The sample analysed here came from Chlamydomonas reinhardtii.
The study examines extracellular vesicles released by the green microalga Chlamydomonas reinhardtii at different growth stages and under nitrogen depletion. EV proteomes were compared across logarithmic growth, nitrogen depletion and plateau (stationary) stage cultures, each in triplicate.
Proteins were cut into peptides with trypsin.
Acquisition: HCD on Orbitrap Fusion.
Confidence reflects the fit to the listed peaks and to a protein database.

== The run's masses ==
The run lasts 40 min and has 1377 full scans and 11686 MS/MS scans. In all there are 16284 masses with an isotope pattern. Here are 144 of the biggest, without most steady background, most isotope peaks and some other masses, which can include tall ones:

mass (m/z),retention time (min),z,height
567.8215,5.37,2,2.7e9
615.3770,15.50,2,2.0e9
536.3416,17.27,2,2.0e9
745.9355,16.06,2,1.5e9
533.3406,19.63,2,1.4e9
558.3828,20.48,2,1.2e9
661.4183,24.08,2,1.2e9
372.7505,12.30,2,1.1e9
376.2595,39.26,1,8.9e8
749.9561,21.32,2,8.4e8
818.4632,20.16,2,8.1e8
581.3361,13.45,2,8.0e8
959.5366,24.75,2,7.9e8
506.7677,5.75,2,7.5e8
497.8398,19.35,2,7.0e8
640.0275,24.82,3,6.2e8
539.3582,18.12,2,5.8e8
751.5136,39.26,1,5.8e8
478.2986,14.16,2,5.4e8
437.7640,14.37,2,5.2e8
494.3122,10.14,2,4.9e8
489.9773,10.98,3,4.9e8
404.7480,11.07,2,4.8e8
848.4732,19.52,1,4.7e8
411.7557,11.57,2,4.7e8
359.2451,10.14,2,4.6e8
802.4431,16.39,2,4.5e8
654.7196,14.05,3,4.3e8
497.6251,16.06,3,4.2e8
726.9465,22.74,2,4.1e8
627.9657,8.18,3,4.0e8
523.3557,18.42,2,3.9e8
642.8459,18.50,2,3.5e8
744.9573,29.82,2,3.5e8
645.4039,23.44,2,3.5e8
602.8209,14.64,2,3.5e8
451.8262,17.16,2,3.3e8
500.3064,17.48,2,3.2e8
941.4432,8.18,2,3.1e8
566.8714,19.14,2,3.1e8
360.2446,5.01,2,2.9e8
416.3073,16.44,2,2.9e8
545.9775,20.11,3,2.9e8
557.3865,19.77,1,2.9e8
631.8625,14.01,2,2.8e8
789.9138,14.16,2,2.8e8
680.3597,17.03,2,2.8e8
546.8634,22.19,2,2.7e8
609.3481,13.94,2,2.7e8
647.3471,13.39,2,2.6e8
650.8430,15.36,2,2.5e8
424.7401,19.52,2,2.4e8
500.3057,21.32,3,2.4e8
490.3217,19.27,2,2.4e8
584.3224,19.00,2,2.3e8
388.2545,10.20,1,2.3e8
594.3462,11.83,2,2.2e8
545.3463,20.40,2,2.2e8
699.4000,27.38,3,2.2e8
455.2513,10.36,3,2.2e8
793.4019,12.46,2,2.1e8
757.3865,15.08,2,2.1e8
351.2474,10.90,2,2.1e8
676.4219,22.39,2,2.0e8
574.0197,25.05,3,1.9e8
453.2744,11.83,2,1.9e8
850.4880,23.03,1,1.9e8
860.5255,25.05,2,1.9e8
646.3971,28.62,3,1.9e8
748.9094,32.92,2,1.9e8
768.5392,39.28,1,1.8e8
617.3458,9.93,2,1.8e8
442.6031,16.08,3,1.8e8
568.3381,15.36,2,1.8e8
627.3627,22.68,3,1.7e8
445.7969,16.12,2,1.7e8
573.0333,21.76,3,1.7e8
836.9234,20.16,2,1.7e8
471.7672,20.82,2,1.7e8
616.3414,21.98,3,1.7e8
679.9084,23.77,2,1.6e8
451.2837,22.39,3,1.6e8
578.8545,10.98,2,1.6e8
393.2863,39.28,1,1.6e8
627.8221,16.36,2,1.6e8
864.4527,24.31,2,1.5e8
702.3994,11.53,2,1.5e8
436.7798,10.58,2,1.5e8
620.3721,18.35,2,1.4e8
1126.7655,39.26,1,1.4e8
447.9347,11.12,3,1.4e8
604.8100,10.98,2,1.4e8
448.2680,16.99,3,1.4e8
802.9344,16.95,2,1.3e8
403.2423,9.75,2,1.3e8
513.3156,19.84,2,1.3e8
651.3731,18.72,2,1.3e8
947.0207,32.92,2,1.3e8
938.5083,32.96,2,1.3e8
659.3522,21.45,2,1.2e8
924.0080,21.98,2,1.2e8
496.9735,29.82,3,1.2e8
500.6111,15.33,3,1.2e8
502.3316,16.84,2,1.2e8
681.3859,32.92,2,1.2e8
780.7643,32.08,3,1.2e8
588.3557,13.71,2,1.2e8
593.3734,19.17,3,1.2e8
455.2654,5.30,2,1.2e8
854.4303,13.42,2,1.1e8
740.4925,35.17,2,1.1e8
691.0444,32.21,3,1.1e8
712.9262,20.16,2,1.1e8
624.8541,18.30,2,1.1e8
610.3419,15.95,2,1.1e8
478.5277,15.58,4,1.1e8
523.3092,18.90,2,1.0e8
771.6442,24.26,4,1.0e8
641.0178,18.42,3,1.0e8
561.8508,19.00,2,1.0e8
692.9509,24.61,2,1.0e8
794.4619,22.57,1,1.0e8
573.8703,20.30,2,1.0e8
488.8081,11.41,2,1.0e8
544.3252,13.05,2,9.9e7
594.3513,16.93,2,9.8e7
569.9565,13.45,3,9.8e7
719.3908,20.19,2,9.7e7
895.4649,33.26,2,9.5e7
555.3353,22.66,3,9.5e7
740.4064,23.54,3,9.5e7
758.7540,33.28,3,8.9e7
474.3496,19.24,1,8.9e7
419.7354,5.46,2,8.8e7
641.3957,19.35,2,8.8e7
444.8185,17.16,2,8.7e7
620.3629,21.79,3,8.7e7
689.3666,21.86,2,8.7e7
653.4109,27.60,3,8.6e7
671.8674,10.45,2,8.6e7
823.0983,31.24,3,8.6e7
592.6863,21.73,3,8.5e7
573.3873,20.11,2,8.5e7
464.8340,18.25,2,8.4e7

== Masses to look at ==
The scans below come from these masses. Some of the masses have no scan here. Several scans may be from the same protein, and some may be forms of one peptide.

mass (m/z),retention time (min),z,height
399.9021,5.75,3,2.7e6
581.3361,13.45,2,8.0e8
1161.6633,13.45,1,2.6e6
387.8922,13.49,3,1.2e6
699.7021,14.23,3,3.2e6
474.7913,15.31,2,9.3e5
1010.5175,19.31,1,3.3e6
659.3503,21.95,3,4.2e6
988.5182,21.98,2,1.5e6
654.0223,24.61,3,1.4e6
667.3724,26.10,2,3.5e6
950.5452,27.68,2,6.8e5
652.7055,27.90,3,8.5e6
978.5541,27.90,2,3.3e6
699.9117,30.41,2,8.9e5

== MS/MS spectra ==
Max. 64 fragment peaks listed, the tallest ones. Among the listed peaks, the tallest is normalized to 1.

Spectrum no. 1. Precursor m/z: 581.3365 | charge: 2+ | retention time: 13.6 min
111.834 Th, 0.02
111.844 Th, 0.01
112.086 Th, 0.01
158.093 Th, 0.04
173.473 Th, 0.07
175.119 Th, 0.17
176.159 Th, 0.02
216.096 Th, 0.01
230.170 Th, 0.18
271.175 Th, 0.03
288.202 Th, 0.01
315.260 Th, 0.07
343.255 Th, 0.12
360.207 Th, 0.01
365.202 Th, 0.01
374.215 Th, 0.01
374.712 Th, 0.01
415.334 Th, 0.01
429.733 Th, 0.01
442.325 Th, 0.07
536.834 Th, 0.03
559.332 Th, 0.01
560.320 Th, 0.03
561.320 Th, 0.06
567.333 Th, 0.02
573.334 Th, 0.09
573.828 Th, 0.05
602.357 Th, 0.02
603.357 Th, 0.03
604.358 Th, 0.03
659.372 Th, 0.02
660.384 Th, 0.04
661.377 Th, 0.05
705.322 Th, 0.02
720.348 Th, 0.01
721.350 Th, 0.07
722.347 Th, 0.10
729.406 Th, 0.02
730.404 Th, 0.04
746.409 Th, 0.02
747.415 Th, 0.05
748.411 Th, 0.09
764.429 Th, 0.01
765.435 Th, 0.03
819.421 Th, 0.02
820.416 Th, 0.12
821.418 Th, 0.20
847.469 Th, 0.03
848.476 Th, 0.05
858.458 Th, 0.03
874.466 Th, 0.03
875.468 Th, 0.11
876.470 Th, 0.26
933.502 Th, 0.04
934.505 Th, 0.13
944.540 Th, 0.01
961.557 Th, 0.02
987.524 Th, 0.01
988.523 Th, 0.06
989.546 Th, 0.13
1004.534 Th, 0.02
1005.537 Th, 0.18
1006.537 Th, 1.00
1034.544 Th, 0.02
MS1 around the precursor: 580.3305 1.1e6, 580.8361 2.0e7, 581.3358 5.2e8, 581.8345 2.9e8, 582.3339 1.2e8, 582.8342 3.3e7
Proposed peptides:
#1 [TMT6plex]-LVC[Carbamidomethyl]GSQIR: 99%
From: Cell wall glycoprotein GP2 (gp2, A1KR25)
Fragment assignments:
112.086 imm R-NH3
158.093 y1-NH3
175.119 y1
230.170 tag ion
271.175 y2-NH3
288.202 y2
315.260 a1
343.255 b1
442.325 b2
560.320 y5
602.357 b3
659.372 b4
720.348 y6
746.409 b5
819.421 y7
874.466 b6

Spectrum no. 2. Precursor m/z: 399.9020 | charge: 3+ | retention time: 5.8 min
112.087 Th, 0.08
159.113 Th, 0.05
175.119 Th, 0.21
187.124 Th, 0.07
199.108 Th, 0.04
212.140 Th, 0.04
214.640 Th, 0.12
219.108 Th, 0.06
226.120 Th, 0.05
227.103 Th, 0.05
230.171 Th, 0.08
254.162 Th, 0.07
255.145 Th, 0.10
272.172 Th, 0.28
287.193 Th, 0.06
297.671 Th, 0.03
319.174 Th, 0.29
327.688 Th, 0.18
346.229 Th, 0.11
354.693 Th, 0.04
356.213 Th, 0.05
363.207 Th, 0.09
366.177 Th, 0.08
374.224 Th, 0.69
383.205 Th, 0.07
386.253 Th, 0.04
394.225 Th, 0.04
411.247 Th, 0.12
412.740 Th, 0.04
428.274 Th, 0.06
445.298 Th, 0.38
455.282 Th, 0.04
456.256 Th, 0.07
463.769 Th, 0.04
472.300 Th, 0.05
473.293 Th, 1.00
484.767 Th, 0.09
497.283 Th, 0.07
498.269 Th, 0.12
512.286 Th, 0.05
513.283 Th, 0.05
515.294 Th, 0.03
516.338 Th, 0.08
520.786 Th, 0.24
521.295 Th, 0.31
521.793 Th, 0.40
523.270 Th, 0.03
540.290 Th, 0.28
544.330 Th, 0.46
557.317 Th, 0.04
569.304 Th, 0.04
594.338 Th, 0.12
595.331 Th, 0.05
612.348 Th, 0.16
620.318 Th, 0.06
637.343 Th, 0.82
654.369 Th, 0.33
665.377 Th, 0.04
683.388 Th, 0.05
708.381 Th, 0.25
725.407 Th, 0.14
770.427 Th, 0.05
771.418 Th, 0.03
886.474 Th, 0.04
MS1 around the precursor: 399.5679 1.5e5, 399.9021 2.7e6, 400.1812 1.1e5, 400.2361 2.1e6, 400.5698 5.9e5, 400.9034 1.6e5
Proposed peptides:
#1 [TMT6plex]-GVSRSP[Oxidation]PPR: 25%
#2 [TMT6plex]-GVSRSPP[Oxidation]PR: 25%
#3 [TMT6plex]-GSVRSP[Oxidation]PPR: 5%
From: RRM domain-containing protein (CHLRE_16g674250v5, A0A2K3CVI3), if the peptide is right
Fragment assignments (top candidate):
112.087 imm R-NH3
175.119 y1
230.171 tag ion
254.162 y2-H2O
255.145 y2-NH3
272.172 y2
287.193 b1
354.693 y6-NH3 2+
363.207 y6 2+
394.225 parent-NH3 3+
445.298 a3
455.282 b3-H2O
456.256 y8 2+
463.769 b7 2+
473.293 b3
512.286 b8 2+
569.304 y5
708.381 y6-NH3
725.407 y6

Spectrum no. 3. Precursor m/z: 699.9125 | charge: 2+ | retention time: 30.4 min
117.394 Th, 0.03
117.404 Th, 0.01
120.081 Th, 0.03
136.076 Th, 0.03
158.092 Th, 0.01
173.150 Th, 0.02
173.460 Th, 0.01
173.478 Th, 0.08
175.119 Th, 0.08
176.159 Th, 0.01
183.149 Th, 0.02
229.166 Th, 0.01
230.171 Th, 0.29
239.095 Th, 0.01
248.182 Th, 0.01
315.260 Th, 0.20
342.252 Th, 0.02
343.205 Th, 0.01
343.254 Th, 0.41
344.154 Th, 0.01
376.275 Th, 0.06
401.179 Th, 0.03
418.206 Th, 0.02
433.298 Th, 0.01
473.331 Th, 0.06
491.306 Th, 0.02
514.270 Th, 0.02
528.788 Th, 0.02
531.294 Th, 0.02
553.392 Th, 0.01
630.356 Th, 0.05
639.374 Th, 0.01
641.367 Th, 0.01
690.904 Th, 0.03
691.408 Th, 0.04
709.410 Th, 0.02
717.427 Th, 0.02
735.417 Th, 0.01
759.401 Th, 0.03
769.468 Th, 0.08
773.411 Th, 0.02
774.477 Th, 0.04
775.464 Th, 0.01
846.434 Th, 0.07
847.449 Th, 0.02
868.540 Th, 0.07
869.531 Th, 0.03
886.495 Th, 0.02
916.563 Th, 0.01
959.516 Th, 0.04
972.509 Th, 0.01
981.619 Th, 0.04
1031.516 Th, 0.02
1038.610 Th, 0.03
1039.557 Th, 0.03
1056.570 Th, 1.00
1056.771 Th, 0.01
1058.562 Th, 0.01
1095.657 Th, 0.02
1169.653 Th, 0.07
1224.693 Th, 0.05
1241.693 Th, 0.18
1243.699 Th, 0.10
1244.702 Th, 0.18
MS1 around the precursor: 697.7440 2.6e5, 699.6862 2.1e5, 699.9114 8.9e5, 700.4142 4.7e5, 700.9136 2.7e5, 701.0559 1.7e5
Proposed peptides:
#1 [TMT6plex]-LPLSEVLGGER: 99%
From: Protein kinase domain-containing protein (CHLRE_10g462350v5, A0A2K3DC05)
Fragment assignments:
158.092 y1-NH3
175.119 y1
230.171 tag ion
315.260 a1
343.254 b1
344.154 y3-NH3
401.179 y4-NH3
418.206 y4
528.788 y10 2+
531.294 y5
553.392 b3
630.356 y6
639.374 PLSEVL internal
690.904 parent-H2O 2+
691.408 parent-H2O 2+ isotope
759.401 y7
769.468 b5
846.434 y8
868.540 b6
959.516 y9
981.619 b7
1056.570 y10
1095.657 b9

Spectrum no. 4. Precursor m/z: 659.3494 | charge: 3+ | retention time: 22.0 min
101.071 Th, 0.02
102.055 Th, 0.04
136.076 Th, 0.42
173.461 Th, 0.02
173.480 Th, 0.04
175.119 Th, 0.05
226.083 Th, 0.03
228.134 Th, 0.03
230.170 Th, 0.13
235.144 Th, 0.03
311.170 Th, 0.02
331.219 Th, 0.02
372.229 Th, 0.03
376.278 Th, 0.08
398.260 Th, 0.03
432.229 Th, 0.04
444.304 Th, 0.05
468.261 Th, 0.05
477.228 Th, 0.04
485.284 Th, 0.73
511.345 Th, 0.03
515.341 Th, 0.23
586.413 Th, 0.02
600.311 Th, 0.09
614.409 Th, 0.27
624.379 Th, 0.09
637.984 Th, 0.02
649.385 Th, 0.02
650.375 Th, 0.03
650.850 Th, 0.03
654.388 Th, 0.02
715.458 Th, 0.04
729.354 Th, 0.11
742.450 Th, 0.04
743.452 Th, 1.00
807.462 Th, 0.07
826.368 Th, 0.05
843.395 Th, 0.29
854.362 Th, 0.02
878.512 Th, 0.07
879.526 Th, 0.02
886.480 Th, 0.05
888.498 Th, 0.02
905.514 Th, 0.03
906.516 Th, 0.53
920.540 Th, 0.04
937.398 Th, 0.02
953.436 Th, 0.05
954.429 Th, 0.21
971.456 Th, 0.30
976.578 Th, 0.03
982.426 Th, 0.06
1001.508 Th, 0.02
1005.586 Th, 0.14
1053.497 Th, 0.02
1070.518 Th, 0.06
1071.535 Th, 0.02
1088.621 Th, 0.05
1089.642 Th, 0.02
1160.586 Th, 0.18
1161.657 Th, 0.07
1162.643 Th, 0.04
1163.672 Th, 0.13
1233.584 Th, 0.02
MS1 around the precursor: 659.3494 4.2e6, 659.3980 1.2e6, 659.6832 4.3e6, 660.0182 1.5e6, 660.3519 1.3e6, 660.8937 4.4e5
Proposed peptides:
#1 [TMT6plex]-TLAVEYVQNEDPNVR: 99%
From: RRM domain-containing protein (CHLRE_16g674250v5, A0A2K3CVI3)
Fragment assignments:
101.071 imm Q
102.055 imm E
136.076 imm Y
175.119 y1
228.134 VQ internal
230.170 tag ion
311.170 PNV internal
331.219 b1
444.304 b2
468.261 y4-NH3
477.228 y8-H2O 2+
485.284 y4
515.341 b3
586.413 a4
600.311 y5
614.409 b4
715.458 a5
729.354 y6
743.452 b5
826.368 y7-NH3
843.395 y7
888.498 b6-H2O
906.516 b6
954.429 y8-NH3
971.456 y8
1005.586 b7
1053.497 y9-NH3
1070.518 y9
1233.584 y10

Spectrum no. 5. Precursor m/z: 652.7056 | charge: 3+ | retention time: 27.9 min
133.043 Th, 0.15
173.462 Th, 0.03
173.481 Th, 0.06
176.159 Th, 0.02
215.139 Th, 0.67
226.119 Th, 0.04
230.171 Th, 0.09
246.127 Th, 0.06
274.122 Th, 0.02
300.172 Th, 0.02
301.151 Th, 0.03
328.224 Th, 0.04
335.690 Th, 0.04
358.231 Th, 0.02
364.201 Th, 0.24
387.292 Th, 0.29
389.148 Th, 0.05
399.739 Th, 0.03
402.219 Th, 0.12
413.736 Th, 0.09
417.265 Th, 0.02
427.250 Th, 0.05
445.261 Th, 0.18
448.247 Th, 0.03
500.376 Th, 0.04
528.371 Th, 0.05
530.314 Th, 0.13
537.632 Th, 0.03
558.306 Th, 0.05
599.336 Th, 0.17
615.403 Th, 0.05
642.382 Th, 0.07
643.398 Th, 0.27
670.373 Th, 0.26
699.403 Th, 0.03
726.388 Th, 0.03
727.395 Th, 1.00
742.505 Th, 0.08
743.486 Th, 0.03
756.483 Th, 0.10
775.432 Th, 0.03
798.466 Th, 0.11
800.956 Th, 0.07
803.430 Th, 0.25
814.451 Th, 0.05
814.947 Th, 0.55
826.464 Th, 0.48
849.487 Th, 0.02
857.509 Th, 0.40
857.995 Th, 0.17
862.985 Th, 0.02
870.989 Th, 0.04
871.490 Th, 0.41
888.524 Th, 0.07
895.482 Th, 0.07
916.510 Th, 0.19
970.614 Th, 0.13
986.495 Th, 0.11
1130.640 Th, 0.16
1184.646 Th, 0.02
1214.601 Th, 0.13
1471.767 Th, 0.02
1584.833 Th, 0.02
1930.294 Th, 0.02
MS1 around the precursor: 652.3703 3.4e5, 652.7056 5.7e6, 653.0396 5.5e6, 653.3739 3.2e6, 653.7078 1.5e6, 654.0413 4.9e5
Proposed peptides:
#1 [TMT6plex]-AGSPGAGVC[Carbamidomethyl]ID[Carbamidomethyl]K[TMT6plex]LPV: 70%
From: Cell wall glycoprotein GP2 (gp2, A1KR25), if the peptide is right
Fragment assignments:
133.043 imm C(cam)
215.139 y2
226.119 PGA internal
230.171 tag ion
246.127 C[Carbamidomethyl]I-CO internal
274.122 C[Carbamidomethyl]I internal
328.224 y3
358.231 b2
417.265 a3
427.250 b3-H2O
445.261 b3
530.314 D[Carbamidomethyl]K[TMT6plex] internal
599.336 b5
642.382 a6
643.398 ID[Carbamidomethyl]K[TMT6plex] internal
670.373 b6
699.403 a7
727.395 b7
756.483 ID[Carbamidomethyl]K[TMT6plex]L internal
798.466 a8
803.430 C[Carbamidomethyl]ID[Carbamidomethyl]K[TMT6plex] internal
814.947 b12 2+
826.464 b8
871.490 b13 2+
970.614 y6
986.495 b9
1130.640 y7

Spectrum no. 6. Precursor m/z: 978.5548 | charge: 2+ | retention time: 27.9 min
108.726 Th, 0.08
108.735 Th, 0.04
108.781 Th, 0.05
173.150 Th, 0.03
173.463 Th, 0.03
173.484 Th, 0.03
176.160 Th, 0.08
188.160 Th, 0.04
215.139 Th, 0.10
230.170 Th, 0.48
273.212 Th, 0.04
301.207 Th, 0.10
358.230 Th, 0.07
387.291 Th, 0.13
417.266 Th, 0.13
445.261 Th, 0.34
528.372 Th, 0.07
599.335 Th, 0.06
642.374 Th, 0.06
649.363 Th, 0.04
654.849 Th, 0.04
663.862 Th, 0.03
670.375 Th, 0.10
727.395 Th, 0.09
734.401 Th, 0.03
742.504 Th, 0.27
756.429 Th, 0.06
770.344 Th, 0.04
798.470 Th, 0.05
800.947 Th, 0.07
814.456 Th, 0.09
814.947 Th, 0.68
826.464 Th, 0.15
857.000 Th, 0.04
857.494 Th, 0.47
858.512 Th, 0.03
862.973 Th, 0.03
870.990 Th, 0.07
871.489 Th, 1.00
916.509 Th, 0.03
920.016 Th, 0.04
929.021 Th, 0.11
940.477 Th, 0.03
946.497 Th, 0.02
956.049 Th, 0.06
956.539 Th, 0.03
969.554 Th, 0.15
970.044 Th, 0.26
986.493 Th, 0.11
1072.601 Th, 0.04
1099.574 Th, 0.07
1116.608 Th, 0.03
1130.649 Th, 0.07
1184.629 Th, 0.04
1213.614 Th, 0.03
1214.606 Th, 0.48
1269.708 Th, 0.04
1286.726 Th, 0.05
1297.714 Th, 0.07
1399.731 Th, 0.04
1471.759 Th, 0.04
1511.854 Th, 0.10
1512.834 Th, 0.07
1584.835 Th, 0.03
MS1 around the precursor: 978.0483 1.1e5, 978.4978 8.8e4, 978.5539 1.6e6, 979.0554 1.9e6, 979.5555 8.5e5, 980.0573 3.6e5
Proposed peptides: none found

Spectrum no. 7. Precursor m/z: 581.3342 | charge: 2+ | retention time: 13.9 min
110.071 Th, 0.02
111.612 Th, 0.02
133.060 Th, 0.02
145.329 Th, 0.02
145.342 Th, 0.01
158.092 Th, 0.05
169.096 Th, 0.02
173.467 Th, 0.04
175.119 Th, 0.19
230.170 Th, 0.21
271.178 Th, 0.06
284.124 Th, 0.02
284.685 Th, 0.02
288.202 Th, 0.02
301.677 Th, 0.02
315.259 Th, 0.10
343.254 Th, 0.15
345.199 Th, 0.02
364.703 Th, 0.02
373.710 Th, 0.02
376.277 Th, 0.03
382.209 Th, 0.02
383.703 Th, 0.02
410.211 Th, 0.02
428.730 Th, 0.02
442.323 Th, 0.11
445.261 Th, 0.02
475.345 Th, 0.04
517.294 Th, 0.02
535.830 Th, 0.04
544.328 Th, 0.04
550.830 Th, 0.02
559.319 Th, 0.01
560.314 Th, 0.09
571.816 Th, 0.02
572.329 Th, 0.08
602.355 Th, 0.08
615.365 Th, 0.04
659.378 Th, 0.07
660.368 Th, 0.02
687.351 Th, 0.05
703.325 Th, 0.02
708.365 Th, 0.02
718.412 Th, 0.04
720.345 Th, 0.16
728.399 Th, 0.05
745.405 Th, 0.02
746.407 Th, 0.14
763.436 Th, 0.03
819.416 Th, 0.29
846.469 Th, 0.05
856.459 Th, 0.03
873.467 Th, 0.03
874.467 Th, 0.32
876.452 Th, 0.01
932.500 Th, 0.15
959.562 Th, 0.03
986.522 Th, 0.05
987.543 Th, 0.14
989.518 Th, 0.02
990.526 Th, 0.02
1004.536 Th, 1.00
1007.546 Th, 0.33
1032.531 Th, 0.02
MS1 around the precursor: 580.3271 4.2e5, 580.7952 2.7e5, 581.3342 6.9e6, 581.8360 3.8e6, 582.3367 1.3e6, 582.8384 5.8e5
Same precursor as scan 1 and at about the same time. Recurring here: scan 1's b4, b5, b6, y1, y2, y5, y6 and y7.
Proposed peptides:
#1 [TMT6plex]-LVC[Carbamidomethyl]GSQIR: 99%
From: Cell wall glycoprotein GP2 (gp2, A1KR25)
Fragment assignments:
158.092 y1-NH3
175.119 y1
230.170 tag ion
271.178 y2-NH3
288.202 y2
315.259 a1
343.254 b1
410.211 y7 2+
442.323 b2
560.314 y5
572.329 parent-H2O 2+
602.355 b3
659.378 b4
703.325 y6-NH3
718.412 a5
720.345 y6
728.399 b5-H2O
746.407 b5
819.416 y7
846.469 a6
856.459 b6-H2O
874.467 b6
987.543 b7

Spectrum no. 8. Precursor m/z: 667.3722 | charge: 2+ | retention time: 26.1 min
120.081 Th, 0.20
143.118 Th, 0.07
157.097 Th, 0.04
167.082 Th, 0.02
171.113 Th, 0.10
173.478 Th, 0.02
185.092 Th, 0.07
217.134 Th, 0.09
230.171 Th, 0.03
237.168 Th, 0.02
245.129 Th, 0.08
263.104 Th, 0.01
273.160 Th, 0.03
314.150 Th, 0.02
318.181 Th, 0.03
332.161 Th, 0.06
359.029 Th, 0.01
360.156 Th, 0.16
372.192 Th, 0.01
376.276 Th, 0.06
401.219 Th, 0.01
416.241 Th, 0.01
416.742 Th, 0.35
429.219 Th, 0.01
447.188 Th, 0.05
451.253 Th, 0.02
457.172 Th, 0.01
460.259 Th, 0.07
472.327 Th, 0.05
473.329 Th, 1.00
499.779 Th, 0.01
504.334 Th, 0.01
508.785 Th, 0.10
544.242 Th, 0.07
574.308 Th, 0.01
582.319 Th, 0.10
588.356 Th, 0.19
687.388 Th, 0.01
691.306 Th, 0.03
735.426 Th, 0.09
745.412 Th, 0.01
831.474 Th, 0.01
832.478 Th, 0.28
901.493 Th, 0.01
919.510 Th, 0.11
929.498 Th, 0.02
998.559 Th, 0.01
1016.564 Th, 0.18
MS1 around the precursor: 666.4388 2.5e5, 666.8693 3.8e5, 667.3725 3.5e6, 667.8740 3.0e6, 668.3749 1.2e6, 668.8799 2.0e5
Proposed peptides:
#1 AVFPSPFDPK[TMT6plex]: 99%
From: Cell wall glycoprotein GP2 (gp2, A1KR25)
Fragment assignments:
120.081 imm F
143.118 a2
157.097 PS-CO internal
167.082 PS-H2O internal
171.113 b2
185.092 PS internal
217.134 FP-CO internal
230.171 tag ion
245.129 FP internal
263.104 FD internal
314.150 FPS-H2O internal
318.181 b3
332.161 FPS internal
360.156 PFD internal
376.276 y1
416.742 y5 2+
447.188 SPFD internal
451.253 y6-H2O 2+
460.259 y6 2+
473.329 y2
499.779 y7-H2O 2+
508.785 y7 2+
544.242 PSPFD internal
582.319 y8 2+
588.356 y3
735.426 y4
832.478 y5
901.493 y6-H2O
919.510 y6
998.559 y7-H2O
1016.564 y7

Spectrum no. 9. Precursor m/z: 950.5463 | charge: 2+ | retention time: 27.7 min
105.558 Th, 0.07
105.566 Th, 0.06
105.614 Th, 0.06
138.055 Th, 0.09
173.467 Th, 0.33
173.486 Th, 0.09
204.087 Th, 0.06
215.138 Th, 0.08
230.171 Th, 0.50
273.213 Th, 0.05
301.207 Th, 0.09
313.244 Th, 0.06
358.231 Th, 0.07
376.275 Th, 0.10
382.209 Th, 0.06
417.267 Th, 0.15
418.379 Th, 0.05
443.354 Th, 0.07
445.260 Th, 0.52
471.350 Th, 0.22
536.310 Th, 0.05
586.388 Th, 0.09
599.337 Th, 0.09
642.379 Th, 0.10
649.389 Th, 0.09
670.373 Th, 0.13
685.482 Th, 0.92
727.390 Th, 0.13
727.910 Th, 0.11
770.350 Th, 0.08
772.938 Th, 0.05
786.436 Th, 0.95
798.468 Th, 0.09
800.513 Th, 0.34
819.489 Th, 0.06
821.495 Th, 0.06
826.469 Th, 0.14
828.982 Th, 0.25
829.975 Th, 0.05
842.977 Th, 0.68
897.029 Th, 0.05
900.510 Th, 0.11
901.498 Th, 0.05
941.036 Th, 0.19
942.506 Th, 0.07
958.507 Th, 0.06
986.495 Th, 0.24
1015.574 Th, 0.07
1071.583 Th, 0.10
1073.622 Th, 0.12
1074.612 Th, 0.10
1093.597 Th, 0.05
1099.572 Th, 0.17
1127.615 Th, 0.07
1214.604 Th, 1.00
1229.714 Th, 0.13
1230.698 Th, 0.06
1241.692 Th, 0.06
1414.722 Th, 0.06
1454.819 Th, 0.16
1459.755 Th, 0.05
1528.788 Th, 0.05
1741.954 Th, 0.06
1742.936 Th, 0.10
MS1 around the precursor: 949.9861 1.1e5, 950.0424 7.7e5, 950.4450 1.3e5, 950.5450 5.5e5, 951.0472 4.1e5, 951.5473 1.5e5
Proposed peptides:
#1 [TMT6plex]-AGSPGAGVC[Carbamidomethyl]IDK[TMT6plex]LPV as its M+1 isotope: 99%
From: Cell wall glycoprotein GP2 (gp2, A1KR25)
Fragment assignments:
215.138 y2
230.171 tag ion
273.213 a1
301.207 b1
358.231 b2
382.209 PGAGV internal
417.267 a3
443.354 K[TMT6plex]L-CO internal
445.260 b3
471.350 K[TMT6plex]L internal
599.337 b5
642.379 a6
670.373 b6
685.482 y4
727.390 b7
727.910 y12 2+
786.436 b12 2+
798.468 a8
800.513 y5
826.469 b8
842.977 b13 2+
941.036 parent-H2O 2+
986.495 b9
1071.583 a10
1073.622 y7
1099.572 b10
1214.604 b11
1229.714 y9
1454.819 y12

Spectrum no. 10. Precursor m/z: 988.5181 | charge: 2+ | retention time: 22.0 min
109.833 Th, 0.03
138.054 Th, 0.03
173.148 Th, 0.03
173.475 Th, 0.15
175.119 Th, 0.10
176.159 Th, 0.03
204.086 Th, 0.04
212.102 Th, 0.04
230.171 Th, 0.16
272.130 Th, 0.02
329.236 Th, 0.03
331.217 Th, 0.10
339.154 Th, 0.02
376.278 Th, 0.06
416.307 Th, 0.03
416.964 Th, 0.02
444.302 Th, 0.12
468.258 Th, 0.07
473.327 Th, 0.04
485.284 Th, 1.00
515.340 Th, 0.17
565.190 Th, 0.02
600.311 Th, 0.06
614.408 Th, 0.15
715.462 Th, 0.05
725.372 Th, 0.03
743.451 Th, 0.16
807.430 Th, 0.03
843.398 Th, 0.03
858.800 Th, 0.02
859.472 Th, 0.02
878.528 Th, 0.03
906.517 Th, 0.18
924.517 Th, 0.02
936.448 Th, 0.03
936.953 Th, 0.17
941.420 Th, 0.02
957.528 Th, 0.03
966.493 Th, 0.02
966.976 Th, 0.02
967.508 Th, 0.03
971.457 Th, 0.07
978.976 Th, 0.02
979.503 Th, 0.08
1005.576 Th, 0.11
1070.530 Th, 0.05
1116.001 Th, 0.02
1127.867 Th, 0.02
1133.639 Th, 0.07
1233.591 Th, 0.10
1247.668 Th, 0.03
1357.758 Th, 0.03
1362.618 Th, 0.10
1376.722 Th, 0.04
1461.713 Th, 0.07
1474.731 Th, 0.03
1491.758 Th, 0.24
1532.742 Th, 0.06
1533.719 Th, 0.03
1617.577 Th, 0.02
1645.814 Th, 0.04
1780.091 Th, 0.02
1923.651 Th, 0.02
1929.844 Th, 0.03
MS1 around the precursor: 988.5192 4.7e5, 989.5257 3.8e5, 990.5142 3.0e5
Same neutral mass as scan 4, in a different charge state and at about the same time. Shared peaks include that scan's b7, y1, y4, y5, y7, y8, y9 and y10.
Proposed peptides:
#1 [TMT6plex]-TLAVEYVQNEDPNVR: 99%
From: RRM domain-containing protein (CHLRE_16g674250v5, A0A2K3CVI3)
Fragment assignments:
175.119 y1
212.102 PN internal
230.171 tag ion
331.217 b1
416.307 a2
444.302 b2
468.258 y4-NH3
485.284 y4
515.340 b3
600.311 y5
614.408 b4
743.451 b5
843.398 y7
906.517 b6
971.457 y8
979.503 parent-H2O 2+
1005.576 b7
1070.530 y9
1133.639 b8
1233.591 y10
1247.668 b9
1362.618 y11
1376.722 b10
1461.713 y12
1474.731 b11-NH3
1491.758 b11
1532.742 y13
1645.814 y14

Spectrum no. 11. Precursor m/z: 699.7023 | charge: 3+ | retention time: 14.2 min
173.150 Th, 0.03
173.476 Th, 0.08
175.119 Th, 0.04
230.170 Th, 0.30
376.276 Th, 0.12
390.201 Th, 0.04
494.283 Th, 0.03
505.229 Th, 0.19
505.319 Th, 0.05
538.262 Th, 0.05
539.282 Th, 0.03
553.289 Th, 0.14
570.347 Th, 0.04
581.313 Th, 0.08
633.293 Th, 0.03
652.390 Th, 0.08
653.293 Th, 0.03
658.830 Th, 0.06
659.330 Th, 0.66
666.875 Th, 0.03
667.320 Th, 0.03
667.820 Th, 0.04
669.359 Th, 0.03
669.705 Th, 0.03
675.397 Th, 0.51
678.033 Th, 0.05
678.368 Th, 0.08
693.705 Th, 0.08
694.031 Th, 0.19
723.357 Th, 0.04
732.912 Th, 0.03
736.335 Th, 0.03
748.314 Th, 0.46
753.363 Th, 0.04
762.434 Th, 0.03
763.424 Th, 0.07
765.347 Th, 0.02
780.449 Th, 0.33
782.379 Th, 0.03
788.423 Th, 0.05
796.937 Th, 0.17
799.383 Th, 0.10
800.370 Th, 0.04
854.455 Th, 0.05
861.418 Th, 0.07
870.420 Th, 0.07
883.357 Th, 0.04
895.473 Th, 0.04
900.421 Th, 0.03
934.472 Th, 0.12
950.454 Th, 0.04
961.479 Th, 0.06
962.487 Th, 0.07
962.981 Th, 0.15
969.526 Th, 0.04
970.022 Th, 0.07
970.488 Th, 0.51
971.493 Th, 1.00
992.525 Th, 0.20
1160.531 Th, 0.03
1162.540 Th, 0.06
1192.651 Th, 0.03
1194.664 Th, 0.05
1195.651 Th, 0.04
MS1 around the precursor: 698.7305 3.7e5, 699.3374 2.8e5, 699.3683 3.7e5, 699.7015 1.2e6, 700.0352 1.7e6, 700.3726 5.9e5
Proposed peptides:
#1 [TMT6plex]-C[Carbamidomethyl]DQDK[TMT6plex]PDQFEK[TMT6plex]: 99%
From: Intraflagellar transport protein 25 (IFT25, B8LIX8)
Fragment assignments:
230.170 tag ion
376.276 y1
390.201 b1
505.229 b2
505.319 y2
553.289 b5 2+
570.347 DK[TMT6plex]P internal
633.293 b3
652.390 y3
659.330 b7 2+
666.875 y7-NH3 2+
675.397 y7 2+
693.705 parent-H2O 3+
694.031 parent-NH3 3+
723.357 b8 2+
732.912 y8 2+
748.314 b4
762.434 y4-H2O
763.424 y4-NH3
780.449 y4
788.423 y9-NH3 2+
796.937 y9 2+
854.455 y10 2+
861.418 b10 2+
895.473 y5
992.525 y6

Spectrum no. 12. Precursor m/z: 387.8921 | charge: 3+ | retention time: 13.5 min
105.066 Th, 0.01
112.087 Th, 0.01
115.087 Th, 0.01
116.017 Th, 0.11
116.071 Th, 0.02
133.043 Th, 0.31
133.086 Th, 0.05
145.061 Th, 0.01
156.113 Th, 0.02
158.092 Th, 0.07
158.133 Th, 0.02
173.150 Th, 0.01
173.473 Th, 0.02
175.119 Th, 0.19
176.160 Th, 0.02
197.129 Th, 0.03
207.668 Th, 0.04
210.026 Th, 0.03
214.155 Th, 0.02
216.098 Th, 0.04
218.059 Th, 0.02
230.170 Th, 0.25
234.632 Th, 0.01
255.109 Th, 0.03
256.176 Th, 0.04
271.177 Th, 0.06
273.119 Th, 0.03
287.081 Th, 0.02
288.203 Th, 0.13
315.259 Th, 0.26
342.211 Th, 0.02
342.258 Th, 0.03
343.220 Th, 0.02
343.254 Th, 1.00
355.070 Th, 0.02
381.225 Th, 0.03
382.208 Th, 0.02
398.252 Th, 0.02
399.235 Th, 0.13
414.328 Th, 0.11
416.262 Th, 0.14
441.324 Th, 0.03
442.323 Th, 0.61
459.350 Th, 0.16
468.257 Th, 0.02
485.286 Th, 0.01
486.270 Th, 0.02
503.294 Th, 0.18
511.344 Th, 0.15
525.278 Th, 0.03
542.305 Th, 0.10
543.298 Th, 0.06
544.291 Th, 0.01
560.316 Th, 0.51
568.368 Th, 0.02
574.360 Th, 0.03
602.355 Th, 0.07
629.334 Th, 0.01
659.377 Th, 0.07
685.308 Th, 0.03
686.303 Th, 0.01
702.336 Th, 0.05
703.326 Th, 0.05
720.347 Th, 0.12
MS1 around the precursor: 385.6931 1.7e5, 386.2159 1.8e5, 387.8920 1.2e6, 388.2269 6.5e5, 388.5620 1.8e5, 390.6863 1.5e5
Same neutral mass as scan 7, in a different charge state and at about the same time. The peaks in common include scan 7's b1, b2, b3, b4, y1, y2, y5 and y6.
Proposed peptides:
#1 [TMT6plex]-LVC[Carbamidomethyl]GSQIR: 99%
From: Cell wall glycoprotein GP2 (gp2, A1KR25)
Fragment assignments:
112.087 imm R-NH3
133.043 imm C(cam)
145.061 GS internal
158.092 y1-NH3
175.119 y1
216.098 SQ internal
218.059 C[Carbamidomethyl]G internal
230.170 tag ion
255.109 GSQ-H2O internal
271.177 y2-NH3
273.119 GSQ internal
288.203 y2
315.259 a1
343.254 b1
398.252 y3-H2O
399.235 y3-NH3
414.328 a2
416.262 y3
442.323 b2
485.286 y4-H2O
486.270 y4-NH3
503.294 y4
542.305 y5-H2O
560.316 y5
574.360 a3
602.355 b3
659.377 b4
702.336 y6-H2O
703.326 y6-NH3
720.347 y6

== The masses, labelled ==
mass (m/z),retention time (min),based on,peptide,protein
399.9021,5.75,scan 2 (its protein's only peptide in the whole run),[TMT6plex]-GVSRSP[Oxidation]PPR (only a guess),"RRM domain-containing protein (A0A2K3CVI3), if the peptide is right (rests on one peptide)"
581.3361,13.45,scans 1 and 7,[TMT6plex]-LVC[Carbamidomethyl]GSQIR,gp2
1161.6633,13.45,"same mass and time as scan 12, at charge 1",[TMT6plex]-LVC[Carbamidomethyl]GSQIR,gp2
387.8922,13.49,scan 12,[TMT6plex]-LVC[Carbamidomethyl]GSQIR,gp2
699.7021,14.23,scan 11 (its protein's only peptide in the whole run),[TMT6plex]-C[Carbamidomethyl]DQDK[TMT6plex]PDQFEK[TMT6plex],IFT25 (rests on one peptide)
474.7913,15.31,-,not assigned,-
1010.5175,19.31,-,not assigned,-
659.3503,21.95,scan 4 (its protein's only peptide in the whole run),[TMT6plex]-TLAVEYVQNEDPNVR,RRM domain-containing protein (A0A2K3CVI3) (rests on one peptide)
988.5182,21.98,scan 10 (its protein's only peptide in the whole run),[TMT6plex]-TLAVEYVQNEDPNVR,RRM domain-containing protein (A0A2K3CVI3) (rests on one peptide)
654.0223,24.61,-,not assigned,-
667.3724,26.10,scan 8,AVFPSPFDPK[TMT6plex],gp2
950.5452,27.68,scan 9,[TMT6plex]-AGSPGAGVC[Carbamidomethyl]IDK[TMT6plex]LPV as its M+1 isotope,gp2
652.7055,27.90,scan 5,[TMT6plex]-AGSPGAGVC[Carbamidomethyl]ID[Carbamidomethyl]K[TMT6plex]LPV (uncertain),"gp2, if the peptide is right"
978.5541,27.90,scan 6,not assigned,-
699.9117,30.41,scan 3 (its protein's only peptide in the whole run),[TMT6plex]-LPLSEVLGGER,Protein kinase domain-containing protein (A0A2K3DC05) (rests on one peptide)

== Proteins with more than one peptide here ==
- Scans 1, 7, 8, 9 and 12: 3 peptides of Cell wall glycoprotein GP2 (gp2, A1KR25). These scans cover residues 1170-1177, 1190-1199 and 1212-1226 of its 1226 residues. Scan 5 may belong here too.